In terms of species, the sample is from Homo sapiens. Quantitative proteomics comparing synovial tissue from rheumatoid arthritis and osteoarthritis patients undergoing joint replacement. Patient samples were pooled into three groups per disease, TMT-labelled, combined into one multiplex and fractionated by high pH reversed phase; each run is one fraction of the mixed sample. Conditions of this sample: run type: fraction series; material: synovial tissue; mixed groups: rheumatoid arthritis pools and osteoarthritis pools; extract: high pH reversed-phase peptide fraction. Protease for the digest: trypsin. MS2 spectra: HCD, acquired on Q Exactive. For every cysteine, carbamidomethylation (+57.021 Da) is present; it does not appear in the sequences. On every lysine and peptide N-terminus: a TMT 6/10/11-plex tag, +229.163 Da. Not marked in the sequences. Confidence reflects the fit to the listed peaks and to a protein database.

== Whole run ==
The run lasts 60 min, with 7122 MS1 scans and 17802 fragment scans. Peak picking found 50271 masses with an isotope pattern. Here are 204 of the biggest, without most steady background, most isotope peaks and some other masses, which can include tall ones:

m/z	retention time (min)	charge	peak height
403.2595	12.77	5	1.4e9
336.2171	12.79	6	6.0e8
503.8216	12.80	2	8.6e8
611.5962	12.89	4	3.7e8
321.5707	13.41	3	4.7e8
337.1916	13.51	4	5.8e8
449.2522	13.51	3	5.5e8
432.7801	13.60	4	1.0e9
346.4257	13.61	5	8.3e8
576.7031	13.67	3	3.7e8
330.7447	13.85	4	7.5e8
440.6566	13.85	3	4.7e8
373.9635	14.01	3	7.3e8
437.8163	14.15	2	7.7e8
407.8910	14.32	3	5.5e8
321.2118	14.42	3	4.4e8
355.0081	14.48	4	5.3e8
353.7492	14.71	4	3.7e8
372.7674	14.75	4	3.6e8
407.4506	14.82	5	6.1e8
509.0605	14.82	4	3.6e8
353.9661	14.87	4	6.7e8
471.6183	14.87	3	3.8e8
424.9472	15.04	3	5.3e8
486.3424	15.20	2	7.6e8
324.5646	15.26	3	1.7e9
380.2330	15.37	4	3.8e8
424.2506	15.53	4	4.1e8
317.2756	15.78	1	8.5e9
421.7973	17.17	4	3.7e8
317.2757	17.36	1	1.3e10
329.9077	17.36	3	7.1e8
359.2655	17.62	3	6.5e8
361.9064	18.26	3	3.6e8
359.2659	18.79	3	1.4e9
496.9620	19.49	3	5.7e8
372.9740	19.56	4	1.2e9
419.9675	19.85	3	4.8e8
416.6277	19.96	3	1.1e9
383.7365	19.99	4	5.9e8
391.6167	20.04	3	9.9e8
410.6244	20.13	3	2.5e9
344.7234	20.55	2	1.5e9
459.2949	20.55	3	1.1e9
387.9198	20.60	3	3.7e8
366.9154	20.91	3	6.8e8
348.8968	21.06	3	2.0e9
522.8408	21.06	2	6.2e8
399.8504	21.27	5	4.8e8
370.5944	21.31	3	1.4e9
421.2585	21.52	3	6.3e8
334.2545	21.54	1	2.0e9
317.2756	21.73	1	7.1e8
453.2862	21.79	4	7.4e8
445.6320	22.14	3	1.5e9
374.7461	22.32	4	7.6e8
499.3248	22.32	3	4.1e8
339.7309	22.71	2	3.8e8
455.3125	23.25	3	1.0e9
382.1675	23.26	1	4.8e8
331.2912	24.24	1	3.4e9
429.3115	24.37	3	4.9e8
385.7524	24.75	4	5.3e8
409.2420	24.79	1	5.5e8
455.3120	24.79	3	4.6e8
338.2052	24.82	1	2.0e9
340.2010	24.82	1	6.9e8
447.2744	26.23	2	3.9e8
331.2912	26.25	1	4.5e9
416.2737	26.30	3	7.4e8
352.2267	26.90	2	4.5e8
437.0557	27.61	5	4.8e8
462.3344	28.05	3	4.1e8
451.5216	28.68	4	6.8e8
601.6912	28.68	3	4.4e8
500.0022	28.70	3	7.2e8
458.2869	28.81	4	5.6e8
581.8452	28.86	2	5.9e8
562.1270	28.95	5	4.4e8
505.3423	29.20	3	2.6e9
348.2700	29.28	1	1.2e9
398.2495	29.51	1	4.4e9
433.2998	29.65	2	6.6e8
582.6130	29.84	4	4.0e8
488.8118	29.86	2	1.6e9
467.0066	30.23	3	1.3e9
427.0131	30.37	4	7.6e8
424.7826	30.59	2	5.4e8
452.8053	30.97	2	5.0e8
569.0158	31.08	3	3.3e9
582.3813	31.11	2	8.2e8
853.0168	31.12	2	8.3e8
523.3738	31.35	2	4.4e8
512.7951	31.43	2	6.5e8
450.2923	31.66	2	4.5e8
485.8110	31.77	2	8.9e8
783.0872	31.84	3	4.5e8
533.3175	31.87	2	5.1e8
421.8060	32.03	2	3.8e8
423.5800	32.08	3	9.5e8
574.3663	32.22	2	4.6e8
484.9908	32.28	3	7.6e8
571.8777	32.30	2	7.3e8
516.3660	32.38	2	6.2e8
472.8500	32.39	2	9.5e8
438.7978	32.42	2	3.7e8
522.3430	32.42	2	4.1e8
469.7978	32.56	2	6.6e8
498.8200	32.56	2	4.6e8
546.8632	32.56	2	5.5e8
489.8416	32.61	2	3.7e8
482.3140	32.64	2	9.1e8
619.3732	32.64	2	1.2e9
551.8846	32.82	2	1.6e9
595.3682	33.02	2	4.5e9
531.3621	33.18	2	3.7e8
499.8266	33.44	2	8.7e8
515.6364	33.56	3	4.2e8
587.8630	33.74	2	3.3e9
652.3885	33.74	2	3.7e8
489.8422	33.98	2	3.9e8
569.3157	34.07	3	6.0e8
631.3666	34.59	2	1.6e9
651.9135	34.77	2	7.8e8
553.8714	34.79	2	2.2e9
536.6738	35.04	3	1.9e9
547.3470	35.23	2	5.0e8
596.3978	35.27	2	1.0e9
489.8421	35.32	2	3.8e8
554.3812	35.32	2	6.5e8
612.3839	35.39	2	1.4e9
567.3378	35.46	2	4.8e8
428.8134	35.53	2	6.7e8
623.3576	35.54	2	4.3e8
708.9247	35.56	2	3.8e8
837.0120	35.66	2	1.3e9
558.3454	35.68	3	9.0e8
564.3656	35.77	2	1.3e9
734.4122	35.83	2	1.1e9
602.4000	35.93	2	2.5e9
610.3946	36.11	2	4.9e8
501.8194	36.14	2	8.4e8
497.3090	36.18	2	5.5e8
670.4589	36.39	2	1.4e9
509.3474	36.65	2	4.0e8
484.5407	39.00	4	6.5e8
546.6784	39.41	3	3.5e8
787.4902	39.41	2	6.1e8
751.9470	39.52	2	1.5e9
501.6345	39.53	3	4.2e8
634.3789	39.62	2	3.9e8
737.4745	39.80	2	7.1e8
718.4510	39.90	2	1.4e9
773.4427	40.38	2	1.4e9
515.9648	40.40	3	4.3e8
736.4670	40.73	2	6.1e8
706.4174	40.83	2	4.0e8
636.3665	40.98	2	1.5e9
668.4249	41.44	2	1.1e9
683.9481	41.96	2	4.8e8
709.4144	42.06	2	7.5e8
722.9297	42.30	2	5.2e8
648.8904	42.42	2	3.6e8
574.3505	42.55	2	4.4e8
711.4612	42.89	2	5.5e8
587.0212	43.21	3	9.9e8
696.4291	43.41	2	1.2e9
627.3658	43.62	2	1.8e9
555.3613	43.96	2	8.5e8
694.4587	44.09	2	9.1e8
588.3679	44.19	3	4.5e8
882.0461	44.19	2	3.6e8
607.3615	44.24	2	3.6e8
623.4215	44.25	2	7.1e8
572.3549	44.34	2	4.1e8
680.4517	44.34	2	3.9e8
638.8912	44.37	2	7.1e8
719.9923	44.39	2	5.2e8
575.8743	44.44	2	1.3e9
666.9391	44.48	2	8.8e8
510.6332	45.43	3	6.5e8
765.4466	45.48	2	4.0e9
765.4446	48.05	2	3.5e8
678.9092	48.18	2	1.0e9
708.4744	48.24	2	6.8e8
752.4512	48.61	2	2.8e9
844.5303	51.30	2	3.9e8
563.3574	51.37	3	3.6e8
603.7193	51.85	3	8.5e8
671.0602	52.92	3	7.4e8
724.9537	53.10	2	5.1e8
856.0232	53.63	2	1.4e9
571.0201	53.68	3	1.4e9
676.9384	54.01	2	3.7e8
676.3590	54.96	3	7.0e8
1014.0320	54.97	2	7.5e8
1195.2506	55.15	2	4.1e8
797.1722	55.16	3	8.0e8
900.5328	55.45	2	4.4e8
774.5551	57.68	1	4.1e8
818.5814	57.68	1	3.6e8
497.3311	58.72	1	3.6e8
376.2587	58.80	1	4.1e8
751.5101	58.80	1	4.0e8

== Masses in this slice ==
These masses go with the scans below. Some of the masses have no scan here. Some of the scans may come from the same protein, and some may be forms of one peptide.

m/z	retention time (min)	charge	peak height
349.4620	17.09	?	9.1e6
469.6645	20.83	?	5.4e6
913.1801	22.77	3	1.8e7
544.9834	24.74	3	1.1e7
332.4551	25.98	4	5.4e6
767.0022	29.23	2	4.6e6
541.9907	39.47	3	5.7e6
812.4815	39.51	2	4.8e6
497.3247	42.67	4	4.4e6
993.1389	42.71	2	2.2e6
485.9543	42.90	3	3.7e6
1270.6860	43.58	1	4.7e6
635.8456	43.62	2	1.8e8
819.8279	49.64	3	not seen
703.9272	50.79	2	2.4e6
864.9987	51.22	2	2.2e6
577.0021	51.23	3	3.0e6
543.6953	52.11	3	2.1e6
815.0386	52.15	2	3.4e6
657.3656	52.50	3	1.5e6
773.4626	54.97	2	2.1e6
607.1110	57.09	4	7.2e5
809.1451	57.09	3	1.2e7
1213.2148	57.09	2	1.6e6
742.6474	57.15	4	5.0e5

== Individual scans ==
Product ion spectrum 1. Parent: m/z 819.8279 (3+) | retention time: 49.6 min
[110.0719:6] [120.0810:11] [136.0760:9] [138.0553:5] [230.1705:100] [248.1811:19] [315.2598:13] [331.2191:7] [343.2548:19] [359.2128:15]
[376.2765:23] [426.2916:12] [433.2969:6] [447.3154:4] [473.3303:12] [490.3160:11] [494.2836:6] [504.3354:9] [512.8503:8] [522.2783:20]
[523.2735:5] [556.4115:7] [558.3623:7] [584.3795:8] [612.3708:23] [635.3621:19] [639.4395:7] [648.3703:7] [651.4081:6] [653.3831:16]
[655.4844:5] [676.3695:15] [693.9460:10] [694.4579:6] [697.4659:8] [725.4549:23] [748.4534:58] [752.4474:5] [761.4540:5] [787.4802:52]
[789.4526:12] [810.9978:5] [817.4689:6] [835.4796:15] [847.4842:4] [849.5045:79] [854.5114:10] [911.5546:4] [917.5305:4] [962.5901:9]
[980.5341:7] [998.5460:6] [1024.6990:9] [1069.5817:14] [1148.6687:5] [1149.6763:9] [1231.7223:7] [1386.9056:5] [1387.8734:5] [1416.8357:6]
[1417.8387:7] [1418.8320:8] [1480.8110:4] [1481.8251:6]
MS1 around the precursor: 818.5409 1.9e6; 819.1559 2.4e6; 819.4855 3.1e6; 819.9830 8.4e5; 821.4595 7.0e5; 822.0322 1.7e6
Proposed peptide: EYILSYAPALKPFGAK via the M+2 peak [secure, 99%]
Protein: Fibronectin type III domain-containing protein 1 (FNDC1, Q4ZHG4)
Assigned peaks:
immonium F: 120.08
immonium Y: 136.08
tag ion: 230.17
a1: 331.22
b1: 359.21
y1: 376.28
y2: 447.32
a2: 494.28
y3: 504.34
b2: 522.28
b3: 635.36
int PALK: 639.44
y4: 651.41
y9 2+: 693.95
b4: 748.45
y11 2+: 811.00
b5-H2O: 817.47
b5: 835.48
b11 2+: 854.51
b6-H2O: 980.53
b6: 998.55
b7: 1069.58
y9: 1386.91

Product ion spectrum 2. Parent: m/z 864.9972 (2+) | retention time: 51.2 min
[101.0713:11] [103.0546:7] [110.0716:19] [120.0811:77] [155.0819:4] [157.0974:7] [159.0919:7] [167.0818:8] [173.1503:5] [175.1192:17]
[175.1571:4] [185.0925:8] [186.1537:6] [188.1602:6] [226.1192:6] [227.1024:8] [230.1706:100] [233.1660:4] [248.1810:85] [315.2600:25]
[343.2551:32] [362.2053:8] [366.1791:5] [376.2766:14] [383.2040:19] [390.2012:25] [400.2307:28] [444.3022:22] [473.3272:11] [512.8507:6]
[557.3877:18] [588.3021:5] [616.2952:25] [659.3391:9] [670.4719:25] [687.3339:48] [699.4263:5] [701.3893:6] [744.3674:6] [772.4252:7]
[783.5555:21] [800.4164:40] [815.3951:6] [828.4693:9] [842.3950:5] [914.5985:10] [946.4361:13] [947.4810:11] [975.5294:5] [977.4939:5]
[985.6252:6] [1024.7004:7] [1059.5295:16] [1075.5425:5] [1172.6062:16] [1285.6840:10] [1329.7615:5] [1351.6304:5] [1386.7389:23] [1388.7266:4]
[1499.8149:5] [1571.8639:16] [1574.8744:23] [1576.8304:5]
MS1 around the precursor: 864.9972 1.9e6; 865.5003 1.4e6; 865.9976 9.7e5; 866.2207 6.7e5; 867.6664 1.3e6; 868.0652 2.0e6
Proposed peptide: ITLLLMASQEPQR [secure, 99%]
Protein: von Willebrand factor (VWF, P04275)
Assigned peaks:
immonium Q: 101.07
y1: 175.12
tag ion: 230.17
a1: 315.26
b1: 343.26
y3-NH3: 383.20
y3: 400.23
b2: 444.30
b3: 557.39
b4: 670.47
y6: 744.37
b5: 783.56
y7: 815.40
b6: 914.60
y8: 946.44
b7: 985.63
y9: 1059.53
y10: 1172.61
y11: 1285.68
b10: 1329.76
y12: 1386.74

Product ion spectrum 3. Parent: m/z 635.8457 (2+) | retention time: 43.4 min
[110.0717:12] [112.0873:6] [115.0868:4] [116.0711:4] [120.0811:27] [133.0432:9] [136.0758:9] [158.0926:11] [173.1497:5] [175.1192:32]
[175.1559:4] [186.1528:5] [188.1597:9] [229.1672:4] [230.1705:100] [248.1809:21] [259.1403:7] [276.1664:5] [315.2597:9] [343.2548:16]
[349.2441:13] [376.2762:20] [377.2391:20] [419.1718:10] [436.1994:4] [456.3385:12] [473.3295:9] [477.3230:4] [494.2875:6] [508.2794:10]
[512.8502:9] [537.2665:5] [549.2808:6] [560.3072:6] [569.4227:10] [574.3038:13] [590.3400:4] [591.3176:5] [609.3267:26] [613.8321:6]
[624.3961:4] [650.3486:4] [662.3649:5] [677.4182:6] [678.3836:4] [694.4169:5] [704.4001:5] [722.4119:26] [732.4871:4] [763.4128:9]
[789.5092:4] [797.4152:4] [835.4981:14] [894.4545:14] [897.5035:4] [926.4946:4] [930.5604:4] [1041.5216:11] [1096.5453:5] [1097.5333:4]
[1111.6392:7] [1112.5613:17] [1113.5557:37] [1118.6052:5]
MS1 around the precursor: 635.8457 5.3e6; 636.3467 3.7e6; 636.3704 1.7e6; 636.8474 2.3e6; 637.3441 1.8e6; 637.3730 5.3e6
Proposed peptide: FMTILCTR [secure, 99%]
Protein: Annexin A6 (ANXA6, P08133)
Assigned peaks:
immonium R-NH3: 112.09
immonium F: 120.08
immonium C(cam): 133.04
y1-NH3: 158.09
y1: 175.12
tag ion: 230.17
y2-NH3: 259.14
y2: 276.17
a1: 349.24
b1: 377.24
y3-NH3: 419.17
y3: 436.20
b2: 508.28
y4: 549.28
b3-H2O: 591.32
b3: 609.33
y5: 662.36
a4: 694.42
b4-H2O: 704.40
b4: 722.41
y6: 763.41
b5: 835.50
y7: 894.45

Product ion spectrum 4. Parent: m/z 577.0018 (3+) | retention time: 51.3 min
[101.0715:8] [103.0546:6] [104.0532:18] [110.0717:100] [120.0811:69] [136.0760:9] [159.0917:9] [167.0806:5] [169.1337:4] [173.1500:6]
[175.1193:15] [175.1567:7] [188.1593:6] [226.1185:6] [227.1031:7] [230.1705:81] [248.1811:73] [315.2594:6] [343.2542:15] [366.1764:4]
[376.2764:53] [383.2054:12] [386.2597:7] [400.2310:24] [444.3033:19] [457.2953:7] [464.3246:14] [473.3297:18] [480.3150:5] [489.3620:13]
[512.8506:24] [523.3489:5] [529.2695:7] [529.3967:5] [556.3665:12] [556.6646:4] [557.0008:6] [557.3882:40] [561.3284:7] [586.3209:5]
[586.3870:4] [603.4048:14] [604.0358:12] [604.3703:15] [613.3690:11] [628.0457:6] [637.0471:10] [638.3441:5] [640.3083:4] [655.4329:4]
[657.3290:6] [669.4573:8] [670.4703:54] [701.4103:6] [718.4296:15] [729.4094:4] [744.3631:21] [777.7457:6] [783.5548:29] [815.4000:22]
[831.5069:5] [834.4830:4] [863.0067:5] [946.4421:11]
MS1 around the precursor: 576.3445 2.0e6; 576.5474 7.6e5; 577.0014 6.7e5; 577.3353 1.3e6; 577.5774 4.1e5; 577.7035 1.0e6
Same neutral mass as scan 2, at another charge and at about the same time. Shared peaks include scan 2's b3, b4, b5, y1, y3, y6, y7 and y8.
Proposed peptide: ITLLLMASQEPQR [secure, 99%]
Protein: von Willebrand factor (VWF, P04275)
Assigned peaks:
immonium Q: 101.07
immonium M: 104.05
y1: 175.12
tag ion: 230.17
a1: 315.26
b1: 343.25
y3-NH3: 383.21
y3: 400.23
b2: 444.30
y4: 529.27
a3: 529.40
b3: 557.39
y5-NH3: 640.31
y5: 657.33
b4: 670.47
y6: 744.36
b5: 783.55
y7: 815.40
y8: 946.44

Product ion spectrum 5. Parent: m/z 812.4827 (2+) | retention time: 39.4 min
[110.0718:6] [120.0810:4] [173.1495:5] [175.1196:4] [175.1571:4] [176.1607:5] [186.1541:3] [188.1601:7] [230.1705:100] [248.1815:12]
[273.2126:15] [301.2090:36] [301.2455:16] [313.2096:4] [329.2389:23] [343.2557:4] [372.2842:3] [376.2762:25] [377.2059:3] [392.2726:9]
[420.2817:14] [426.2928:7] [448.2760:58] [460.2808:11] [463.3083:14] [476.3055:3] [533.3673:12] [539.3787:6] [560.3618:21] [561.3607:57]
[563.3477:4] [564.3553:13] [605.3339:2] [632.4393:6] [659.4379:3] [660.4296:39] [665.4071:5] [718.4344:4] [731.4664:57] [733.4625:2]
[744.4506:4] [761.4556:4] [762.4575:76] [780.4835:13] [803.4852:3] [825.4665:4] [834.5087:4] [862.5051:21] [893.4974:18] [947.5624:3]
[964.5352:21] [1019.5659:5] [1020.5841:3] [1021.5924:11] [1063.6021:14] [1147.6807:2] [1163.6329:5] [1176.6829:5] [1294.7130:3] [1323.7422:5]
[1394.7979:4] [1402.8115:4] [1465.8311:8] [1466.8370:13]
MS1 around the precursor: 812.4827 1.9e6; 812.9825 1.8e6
Proposed peptide: AFIVAMPTTSK [secure, 99%]
Protein: Fibronectin type III domain-containing protein 1 (FNDC1, Q4ZHG4)
Assigned peaks:
immonium F: 120.08
tag ion: 230.17
a1: 273.21
b1: 301.21
y1: 376.28
a2: 420.28
b2: 448.28
y2: 463.31
a3: 533.37
b3: 561.36
y3: 564.36
b4: 660.43
y4: 665.41
b5: 731.47
y5-H2O: 744.45
y5: 762.46
a6: 834.51
b6: 862.51
y6: 893.50
y7: 964.54
y8: 1063.60
y9: 1176.68

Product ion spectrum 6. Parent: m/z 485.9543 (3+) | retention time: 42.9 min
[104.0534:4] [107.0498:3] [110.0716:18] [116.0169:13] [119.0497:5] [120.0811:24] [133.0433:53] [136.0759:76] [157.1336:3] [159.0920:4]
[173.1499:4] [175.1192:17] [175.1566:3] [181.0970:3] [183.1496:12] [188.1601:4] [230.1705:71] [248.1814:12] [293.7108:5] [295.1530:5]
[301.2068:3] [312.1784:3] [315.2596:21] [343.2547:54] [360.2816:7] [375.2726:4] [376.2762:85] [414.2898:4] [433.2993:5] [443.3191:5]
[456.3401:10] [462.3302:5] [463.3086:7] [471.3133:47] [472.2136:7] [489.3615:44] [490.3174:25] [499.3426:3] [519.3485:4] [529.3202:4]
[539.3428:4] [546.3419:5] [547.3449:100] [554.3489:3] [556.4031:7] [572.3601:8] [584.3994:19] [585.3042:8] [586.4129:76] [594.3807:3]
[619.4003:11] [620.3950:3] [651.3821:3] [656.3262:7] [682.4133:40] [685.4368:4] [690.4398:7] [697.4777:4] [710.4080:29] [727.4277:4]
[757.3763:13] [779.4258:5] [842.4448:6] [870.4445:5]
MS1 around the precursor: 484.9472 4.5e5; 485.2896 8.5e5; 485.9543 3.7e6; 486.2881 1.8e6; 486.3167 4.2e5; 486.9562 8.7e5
Proposed peptide: LFGYCPLK [secure, 99%]
Protein: Macrophage mannose receptor 1 (MRC1, P22897)
Assigned peaks:
immonium F: 120.08
immonium C(cam): 133.04
immonium Y: 136.08
tag ion: 230.17
y3 2+: 293.71
a1: 315.26
b1: 343.25
y1: 376.28
a2: 462.33
y2: 489.36
a3: 519.35
b3: 547.34
y3: 586.41
a4: 682.41
b4: 710.41
a5: 842.44
b5: 870.44

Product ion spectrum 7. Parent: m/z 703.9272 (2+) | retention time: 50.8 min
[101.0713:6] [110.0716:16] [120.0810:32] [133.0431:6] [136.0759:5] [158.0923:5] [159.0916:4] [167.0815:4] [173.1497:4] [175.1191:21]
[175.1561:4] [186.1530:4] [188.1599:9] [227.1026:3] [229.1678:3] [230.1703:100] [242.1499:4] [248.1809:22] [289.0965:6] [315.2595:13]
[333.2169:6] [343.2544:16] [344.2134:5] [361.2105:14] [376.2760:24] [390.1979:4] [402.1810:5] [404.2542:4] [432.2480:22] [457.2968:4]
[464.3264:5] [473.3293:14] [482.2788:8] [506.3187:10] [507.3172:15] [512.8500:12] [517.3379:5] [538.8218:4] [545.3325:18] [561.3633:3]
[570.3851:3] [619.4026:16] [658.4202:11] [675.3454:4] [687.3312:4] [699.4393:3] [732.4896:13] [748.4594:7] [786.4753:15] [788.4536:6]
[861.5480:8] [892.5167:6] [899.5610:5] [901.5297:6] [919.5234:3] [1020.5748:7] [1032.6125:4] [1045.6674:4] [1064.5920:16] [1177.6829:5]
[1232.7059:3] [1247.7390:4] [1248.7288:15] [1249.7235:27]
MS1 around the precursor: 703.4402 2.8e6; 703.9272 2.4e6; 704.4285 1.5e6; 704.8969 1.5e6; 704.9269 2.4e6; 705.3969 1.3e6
Proposed peptide: IYLICQIVR [secure, 99%]
Protein: Dedicator of cytokinesis protein 2 (DOCK2, Q92608)
Assigned peaks:
immonium Q: 101.07
immonium C(cam): 133.04
immonium Y: 136.08
y1-NH3: 158.09
y1: 175.12
tag ion: 230.17
a1: 315.26
b1: 343.25
int ICQ: 402.18
b2: 506.32
b3: 619.40
b4: 732.49
b5: 892.52
y7: 901.53
b6: 1020.57
y8: 1064.59
Another precursor seems to contribute: MAILQIMK (2+), giving y1 376.28, b2 432.25, y2 507.32, b3 545.33, b4 658.42, y4 748.46, b5 786.48, y5 861.55, b6 899.56, y7 1045.67

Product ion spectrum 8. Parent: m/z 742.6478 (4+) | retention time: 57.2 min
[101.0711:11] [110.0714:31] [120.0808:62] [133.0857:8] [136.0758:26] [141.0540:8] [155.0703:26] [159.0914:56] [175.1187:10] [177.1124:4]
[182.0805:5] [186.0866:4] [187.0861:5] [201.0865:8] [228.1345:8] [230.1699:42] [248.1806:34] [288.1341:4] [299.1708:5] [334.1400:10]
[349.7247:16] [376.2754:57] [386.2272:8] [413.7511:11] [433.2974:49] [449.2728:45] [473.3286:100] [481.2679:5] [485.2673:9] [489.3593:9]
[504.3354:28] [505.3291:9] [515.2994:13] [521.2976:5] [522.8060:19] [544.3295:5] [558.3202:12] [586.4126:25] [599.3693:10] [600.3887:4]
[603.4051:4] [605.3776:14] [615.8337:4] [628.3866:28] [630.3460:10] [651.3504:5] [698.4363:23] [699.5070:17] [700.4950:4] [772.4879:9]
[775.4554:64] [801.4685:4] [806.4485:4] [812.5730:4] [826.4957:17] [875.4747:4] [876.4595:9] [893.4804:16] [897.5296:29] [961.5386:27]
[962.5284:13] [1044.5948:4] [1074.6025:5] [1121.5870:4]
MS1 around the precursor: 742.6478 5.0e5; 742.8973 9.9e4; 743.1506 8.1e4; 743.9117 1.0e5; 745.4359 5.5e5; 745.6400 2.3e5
Proposed peptide: DLGIFWLNAAETWVDISSNTAGK via the M+1 peak [secure, 98%]
Protein: Neutral alpha-glucosidase AB (GANAB, Q14697)
Assigned peaks:
immonium F: 120.08
immonium W: 159.09
tag ion: 230.17
int LNA: 299.17
y1: 376.28
y2: 433.30
y3: 504.34
b3: 515.30
a4: 600.39
y4: 605.38
b4: 628.39
b5: 775.46
y6: 806.45
y7-H2O: 875.47
y7-NH3: 876.46
y7: 893.48
b6: 961.54
b7: 1074.60
y9: 1121.59

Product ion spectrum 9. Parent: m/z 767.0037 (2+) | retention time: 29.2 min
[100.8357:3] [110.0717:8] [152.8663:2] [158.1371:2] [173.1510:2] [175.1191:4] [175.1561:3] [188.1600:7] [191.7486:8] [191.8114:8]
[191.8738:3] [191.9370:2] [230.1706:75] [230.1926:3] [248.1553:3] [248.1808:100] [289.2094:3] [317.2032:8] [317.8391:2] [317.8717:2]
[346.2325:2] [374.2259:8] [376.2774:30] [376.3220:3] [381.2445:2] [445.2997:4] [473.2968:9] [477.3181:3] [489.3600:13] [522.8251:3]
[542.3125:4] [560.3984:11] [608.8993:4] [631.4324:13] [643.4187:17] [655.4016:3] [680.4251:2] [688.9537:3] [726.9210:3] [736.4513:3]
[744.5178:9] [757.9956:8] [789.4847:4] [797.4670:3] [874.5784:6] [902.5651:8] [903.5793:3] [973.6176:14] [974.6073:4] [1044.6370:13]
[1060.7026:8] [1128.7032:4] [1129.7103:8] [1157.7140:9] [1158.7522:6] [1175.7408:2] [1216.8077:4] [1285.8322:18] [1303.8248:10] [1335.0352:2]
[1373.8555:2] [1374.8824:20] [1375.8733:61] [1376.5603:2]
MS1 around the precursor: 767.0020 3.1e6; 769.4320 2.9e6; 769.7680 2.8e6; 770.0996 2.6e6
Proposed peptide: SGLEKAIK [probable, 90%]
Protein: Activating signal cointegrator 1 (TRIP4, Q15650)
Assigned peaks:
tag ion: 230.17
a1: 289.21
b1: 317.20
a2: 346.23
b2: 374.23
y1: 376.28
y2: 489.36
b6 2+: 522.83
y3: 560.40
y7 2+: 608.90
precursor-H2O 2+: 758.00
b5: 973.62
b6: 1044.64
b7: 1157.71
y7: 1216.81

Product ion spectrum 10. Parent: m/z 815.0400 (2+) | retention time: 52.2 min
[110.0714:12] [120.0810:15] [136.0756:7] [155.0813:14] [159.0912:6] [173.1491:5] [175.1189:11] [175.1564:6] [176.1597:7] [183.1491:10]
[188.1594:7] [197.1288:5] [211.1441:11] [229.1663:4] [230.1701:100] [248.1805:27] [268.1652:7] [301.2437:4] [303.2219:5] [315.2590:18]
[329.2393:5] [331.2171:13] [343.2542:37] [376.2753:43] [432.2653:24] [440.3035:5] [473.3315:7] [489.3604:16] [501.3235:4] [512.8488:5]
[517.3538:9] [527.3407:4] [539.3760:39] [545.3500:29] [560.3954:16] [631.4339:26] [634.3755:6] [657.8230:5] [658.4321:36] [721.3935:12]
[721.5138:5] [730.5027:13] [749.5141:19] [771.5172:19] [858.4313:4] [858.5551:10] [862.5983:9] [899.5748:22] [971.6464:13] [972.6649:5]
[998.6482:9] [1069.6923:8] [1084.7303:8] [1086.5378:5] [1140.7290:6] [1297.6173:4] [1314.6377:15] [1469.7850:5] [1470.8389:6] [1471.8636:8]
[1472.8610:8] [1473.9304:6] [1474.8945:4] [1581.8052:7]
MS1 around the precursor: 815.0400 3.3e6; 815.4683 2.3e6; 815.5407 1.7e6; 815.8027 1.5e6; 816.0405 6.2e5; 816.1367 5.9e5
Proposed peptide: TTILLQVAALK [secure, 99%]
Protein: Dedicator of cytokinesis protein 2 (DOCK2, Q92608)
Assigned peaks:
tag ion: 230.17
a1: 303.22
b1: 331.22
y1: 376.28
b2: 432.27
y2: 489.36
a3: 517.35
b3-H2O: 527.34
b3: 545.35
y3: 560.40
y4: 631.43
b4: 658.43
y5: 730.50
b5: 771.52
y6: 858.56
b6: 899.57
y7: 971.65
b7: 998.65
b8: 1069.69
y8: 1084.73
b9: 1140.73

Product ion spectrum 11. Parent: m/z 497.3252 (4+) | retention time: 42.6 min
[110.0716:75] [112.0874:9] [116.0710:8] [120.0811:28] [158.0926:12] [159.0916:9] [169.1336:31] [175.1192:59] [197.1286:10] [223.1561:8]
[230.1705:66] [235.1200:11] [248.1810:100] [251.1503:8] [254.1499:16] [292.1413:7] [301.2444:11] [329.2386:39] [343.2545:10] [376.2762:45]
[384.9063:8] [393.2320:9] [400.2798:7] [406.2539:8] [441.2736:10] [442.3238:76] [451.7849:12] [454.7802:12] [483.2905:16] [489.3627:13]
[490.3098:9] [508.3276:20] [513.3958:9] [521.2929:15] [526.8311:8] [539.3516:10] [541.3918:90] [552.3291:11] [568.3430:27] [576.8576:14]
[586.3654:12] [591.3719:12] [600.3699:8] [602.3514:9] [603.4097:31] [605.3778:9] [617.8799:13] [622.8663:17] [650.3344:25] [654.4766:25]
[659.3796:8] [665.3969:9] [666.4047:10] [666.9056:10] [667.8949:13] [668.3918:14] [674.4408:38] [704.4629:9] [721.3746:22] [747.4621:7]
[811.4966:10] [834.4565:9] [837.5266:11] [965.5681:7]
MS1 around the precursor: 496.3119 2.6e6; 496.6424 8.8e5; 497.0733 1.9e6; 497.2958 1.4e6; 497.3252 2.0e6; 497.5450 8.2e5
Proposed peptide: VIVIPVGIGPHANLK via the M+1 peak [secure, 99%]
Protein: von Willebrand factor (VWF, P04275)
Assigned peaks:
immonium H: 110.07
int PV-CO: 169.13
int PV: 197.13
tag ion: 230.17
int PH: 235.12
int PVG: 254.15
int GPH: 292.14
a1: 301.24
b1: 329.24
y1: 376.28
y5 2+: 406.25
b2: 442.32
y6 2+: 454.78
y7 2+: 483.29
y2: 489.36
a3: 513.40
b3: 541.39
y9 2+: 568.34
y3: 603.41
y10 2+: 617.88
b4: 654.48
y11 2+: 666.40
y11 2+ 13C: 666.91
y4: 674.44
y5: 811.50
y7: 965.57

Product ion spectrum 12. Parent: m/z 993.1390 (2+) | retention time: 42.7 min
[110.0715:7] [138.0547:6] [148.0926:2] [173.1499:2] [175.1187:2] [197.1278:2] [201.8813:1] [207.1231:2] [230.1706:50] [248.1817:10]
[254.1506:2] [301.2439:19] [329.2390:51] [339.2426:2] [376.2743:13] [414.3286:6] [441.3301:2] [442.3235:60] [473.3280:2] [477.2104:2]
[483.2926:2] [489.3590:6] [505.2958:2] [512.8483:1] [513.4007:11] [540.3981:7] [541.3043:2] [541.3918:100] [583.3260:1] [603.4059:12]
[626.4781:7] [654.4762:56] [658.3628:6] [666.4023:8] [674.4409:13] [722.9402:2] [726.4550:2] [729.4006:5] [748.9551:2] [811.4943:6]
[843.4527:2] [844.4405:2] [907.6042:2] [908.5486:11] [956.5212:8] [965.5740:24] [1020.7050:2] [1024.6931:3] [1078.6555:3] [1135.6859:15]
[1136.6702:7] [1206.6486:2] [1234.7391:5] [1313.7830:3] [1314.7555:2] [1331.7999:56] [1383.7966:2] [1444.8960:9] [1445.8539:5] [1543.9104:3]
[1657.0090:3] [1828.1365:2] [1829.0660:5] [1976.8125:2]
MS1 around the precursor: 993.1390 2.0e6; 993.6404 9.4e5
Proposed peptide: VIVIPVGIGPHANLK [secure, 99%]
Protein: von Willebrand factor (VWF, P04275)
Assigned peaks:
immonium H: 110.07
int PV: 197.13
tag ion: 230.17
int PVG: 254.15
a1: 301.24
b1: 329.24
y1: 376.27
a2: 414.33
b2: 442.32
y7 2+: 483.29
y2: 489.36
a3: 513.40
b3: 541.39
y3: 603.41
a4: 626.48
b4: 654.48
y11 2+: 666.40
y4: 674.44
y12 2+: 722.94
b13 2+: 748.96
y5: 811.49
b7: 907.60
y6: 908.55
y7: 965.57
b8: 1020.71
y8: 1078.66
y9: 1135.69
y10: 1234.74
y11-NH3: 1314.76
y11: 1331.80
y12: 1444.90
y14: 1657.01

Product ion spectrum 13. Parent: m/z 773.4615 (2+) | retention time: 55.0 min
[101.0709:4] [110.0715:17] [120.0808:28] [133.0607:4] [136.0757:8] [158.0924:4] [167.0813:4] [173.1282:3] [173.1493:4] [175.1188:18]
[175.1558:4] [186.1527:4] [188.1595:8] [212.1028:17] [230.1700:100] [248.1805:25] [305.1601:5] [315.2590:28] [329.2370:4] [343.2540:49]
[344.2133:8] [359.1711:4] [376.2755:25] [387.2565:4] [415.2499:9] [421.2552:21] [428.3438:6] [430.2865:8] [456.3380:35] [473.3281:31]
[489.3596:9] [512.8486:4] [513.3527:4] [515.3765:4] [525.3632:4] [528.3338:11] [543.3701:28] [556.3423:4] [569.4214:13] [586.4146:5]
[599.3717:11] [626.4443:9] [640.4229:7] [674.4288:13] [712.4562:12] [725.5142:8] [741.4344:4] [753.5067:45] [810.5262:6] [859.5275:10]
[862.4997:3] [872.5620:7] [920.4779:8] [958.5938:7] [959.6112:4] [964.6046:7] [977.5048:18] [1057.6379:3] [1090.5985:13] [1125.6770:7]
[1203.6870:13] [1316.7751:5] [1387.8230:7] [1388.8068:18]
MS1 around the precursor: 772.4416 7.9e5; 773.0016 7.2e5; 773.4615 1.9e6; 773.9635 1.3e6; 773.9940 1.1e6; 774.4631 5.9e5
Proposed peptide: LLLGPSISDVFR [secure, 99%]
Protein: Neutral alpha-glucosidase AB (GANAB, Q14697)
Assigned peaks:
immonium F: 120.08
y1-NH3: 158.09
y1: 175.12
tag ion: 230.17
y2-NH3: 305.16
a1: 315.26
b1: 343.25
y3: 421.26
a2: 428.34
b2: 456.34
b3: 569.42
b4: 626.44
b6: 810.53
y8: 920.48
y9: 977.50
y10: 1090.60
b9: 1125.68

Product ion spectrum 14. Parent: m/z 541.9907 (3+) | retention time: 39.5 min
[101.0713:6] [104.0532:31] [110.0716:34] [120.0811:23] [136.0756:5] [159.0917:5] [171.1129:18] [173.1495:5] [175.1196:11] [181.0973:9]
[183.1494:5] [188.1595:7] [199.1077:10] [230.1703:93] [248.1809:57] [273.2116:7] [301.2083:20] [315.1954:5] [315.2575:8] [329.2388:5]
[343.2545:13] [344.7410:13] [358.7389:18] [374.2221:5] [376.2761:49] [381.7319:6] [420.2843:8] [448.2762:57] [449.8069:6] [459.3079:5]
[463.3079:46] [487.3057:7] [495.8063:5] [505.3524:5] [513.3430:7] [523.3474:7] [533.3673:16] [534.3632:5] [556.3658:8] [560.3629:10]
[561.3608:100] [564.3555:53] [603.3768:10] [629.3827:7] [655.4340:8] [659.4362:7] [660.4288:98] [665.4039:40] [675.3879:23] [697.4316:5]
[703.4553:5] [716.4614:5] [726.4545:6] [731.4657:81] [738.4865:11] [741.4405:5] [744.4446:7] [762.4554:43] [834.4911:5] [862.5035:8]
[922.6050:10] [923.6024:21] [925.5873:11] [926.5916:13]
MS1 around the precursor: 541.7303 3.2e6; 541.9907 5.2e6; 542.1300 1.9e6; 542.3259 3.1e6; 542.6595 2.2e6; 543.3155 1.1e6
The same neutral mass as scan 5, at another charge and at about the same time. The peaks in common include that scan's b4, b5, b6, y1, y2, y3, y4 and y5.
Proposed peptide: AFIVAMPTTSK [secure, 99%]
Protein: Fibronectin type III domain-containing protein 1 (FNDC1, Q4ZHG4)
Assigned peaks:
immonium M: 104.05
immonium F: 120.08
int VA: 171.11
int PT-H2O: 181.10
int PT: 199.11
tag ion: 230.17
a1: 273.21
b1: 301.21
y1: 376.28
y5 2+: 381.73
a2: 420.28
b2: 448.28
y2: 463.31
a3: 533.37
b3: 561.36
y3: 564.36
b4: 660.43
y4: 665.40
b5: 731.47
y5-H2O: 744.44
y5: 762.46
b6: 862.50

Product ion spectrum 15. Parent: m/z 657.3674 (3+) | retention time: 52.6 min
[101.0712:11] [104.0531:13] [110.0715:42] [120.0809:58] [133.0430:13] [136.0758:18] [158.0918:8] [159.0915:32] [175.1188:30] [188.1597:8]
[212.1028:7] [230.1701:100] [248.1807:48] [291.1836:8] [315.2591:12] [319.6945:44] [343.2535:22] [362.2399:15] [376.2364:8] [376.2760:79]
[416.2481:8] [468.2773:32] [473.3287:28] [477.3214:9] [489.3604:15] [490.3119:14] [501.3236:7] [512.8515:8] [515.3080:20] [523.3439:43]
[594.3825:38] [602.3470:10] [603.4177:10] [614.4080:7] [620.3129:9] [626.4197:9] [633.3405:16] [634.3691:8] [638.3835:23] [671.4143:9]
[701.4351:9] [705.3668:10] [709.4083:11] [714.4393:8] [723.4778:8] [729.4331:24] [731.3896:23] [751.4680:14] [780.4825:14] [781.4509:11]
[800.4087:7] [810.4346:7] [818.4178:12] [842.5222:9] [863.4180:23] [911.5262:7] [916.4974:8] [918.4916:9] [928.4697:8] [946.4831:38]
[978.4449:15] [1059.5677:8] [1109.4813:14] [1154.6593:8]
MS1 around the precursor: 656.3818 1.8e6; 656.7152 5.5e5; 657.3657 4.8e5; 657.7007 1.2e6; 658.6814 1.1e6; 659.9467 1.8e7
Proposed peptide: WVSESQIMSVAFK [secure, 99%]
Protein: Macrophage mannose receptor 1 (MRC1, P22897)
Assigned peaks:
immonium Q: 101.07
immonium M: 104.05
immonium F: 120.08
immonium W: 159.09
tag ion: 230.17
y1: 376.28
b1: 416.25
b2: 515.31
y2: 523.34
y3: 594.38
b3: 602.35
b4: 731.39
y5: 780.48
b5-H2O: 800.41
b5: 818.42
y6: 911.53
a6: 918.49
b6-H2O: 928.47
b6: 946.48
b7: 1059.57

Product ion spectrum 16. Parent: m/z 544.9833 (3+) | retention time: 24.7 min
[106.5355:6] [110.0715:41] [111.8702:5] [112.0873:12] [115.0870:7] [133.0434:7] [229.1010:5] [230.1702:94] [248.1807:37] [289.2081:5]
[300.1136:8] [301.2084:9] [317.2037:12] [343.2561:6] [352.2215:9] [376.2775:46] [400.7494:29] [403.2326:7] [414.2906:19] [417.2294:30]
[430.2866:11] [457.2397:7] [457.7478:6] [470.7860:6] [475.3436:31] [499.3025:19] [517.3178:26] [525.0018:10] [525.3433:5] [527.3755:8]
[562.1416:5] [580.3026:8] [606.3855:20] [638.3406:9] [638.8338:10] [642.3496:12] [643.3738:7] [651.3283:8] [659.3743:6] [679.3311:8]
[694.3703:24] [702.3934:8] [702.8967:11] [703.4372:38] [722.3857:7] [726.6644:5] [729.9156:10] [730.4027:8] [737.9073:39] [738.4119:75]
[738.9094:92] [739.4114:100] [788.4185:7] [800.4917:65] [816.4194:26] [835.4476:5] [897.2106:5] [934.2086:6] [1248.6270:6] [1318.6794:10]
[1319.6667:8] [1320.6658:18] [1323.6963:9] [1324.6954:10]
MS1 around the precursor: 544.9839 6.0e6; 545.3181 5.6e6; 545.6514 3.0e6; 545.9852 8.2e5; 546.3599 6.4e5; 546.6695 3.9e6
Proposed peptide: SLSCRPPMVK [secure, 99%]
Protein: von Willebrand factor (VWF, P04275)
Assigned peaks:
immonium R-NH3: 112.09
immonium C(cam): 133.04
tag ion: 230.17
a1: 289.21
b1: 317.20
y4 2+: 352.22
y1: 376.28
y5 2+: 400.75
b5 2+: 417.23
b2: 430.29
b6-NH3 2+: 457.24
y2: 475.34
b3-H2O: 499.30
b3: 517.32
y3: 606.39
y4: 703.44
y5: 800.49
b5-NH3: 816.42

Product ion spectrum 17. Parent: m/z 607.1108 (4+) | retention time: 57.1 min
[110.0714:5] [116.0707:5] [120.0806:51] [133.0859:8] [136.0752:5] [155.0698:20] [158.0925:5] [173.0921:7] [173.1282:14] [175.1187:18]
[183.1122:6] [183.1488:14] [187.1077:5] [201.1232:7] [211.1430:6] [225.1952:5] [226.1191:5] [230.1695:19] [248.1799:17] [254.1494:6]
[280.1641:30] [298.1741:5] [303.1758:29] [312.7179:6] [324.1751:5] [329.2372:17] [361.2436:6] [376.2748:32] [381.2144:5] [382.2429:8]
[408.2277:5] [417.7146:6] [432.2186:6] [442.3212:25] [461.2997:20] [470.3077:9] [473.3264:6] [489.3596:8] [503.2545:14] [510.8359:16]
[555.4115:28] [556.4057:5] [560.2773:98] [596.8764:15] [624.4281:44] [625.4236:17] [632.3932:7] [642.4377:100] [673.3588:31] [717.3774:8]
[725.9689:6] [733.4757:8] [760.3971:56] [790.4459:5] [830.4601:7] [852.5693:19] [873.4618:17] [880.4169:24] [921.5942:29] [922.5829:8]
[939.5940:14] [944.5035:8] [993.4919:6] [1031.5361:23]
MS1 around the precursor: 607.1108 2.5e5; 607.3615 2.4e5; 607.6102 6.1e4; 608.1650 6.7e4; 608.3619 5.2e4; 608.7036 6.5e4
Proposed peptide: VLLSPLSVATALSALSLGAEQR [secure, 99%]
Protein: Pigment epithelium-derived factor (SERPINF1, P36955)
Assigned peaks:
y1-NH3: 158.09
int AT: 173.09
int LS-CO: 173.13
y1: 175.12
int LS-H2O: 183.11
int PL-CO: 183.15
int SV: 187.11
int LS: 201.12
int PL: 211.14
tag ion: 230.17
int LSP-H2O: 280.16
int LSP: 298.17
y2: 303.18
b1: 329.24
y3: 432.22
b2: 442.32
y4: 503.25
b3: 555.41
y5: 560.28
b4-H2O: 624.43
b4: 642.44
y6: 673.36
y7: 760.40
b6: 852.57
y8: 873.46
b7-H2O: 921.59
b7: 939.59
y9: 944.50
y10: 1031.54

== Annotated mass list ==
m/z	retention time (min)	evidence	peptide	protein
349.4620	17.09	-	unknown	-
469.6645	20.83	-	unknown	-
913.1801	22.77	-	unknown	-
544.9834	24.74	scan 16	SLSCRPPMVK	VWF
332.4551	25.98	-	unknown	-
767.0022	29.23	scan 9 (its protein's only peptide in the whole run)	SGLEKAIK	TRIP4 (rests on one peptide)
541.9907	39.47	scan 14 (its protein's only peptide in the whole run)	AFIVAMPTTSK	FNDC1 (rests on one peptide)
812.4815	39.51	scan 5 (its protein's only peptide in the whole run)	AFIVAMPTTSK	FNDC1 (rests on one peptide)
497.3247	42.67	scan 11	VIVIPVGIGPHANLK via the M+1 peak	VWF
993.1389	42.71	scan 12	VIVIPVGIGPHANLK	VWF
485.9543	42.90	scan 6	LFGYCPLK	MRC1
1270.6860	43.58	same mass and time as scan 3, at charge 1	FMTILCTR	ANXA6
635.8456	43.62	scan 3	FMTILCTR	ANXA6
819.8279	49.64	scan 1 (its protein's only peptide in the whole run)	EYILSYAPALKPFGAK via the M+2 peak	FNDC1 (rests on one peptide)
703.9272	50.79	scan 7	IYLICQIVR	DOCK2
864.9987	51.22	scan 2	ITLLLMASQEPQR	VWF
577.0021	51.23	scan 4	ITLLLMASQEPQR	VWF
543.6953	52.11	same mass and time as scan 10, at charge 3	TTILLQVAALK	DOCK2
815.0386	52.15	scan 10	TTILLQVAALK	DOCK2
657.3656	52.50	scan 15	WVSESQIMSVAFK	MRC1
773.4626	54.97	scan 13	LLLGPSISDVFR	GANAB
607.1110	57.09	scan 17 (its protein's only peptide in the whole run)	VLLSPLSVATALSALSLGAEQR	SERPINF1 (rests on one peptide)
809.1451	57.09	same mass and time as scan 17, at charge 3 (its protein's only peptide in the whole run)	VLLSPLSVATALSALSLGAEQR	SERPINF1 (rests on one peptide)
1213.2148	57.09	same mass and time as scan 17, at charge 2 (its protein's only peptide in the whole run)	VLLSPLSVATALSALSLGAEQR	SERPINF1 (rests on one peptide)
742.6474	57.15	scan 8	DLGIFWLNAAETWVDISSNTAGK via the M+1 peak	GANAB

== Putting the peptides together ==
- Scans 1, 5 and 14: 2 peptides of Fibronectin type III domain-containing protein 1 (FNDC1, Q4ZHG4). These scans cover residues 394-409 and 449-459 of its 1894 residues.
- Scans 2, 4, 11, 12 and 16: 3 peptides of von Willebrand factor (VWF, P04275). These scans cover residues 764-773, 1380-1392 and 1409-1423 of its 2813 residues.
- Scans 6 and 15: 2 peptides of Macrophage mannose receptor 1 (MRC1, P22897). These scans cover residues 60-72 and 205-212 of its 1456 residues.
- Scans 7 and 10: 2 peptides of Dedicator of cytokinesis protein 2 (DOCK2, Q92608). These scans cover residues 293-301 and 787-797 of its 1830 residues.
- Scans 8 and 13: 2 peptides of Neutral alpha-glucosidase AB (GANAB, Q14697). These scans cover residues 310-332 and 366-377 of its 944 residues.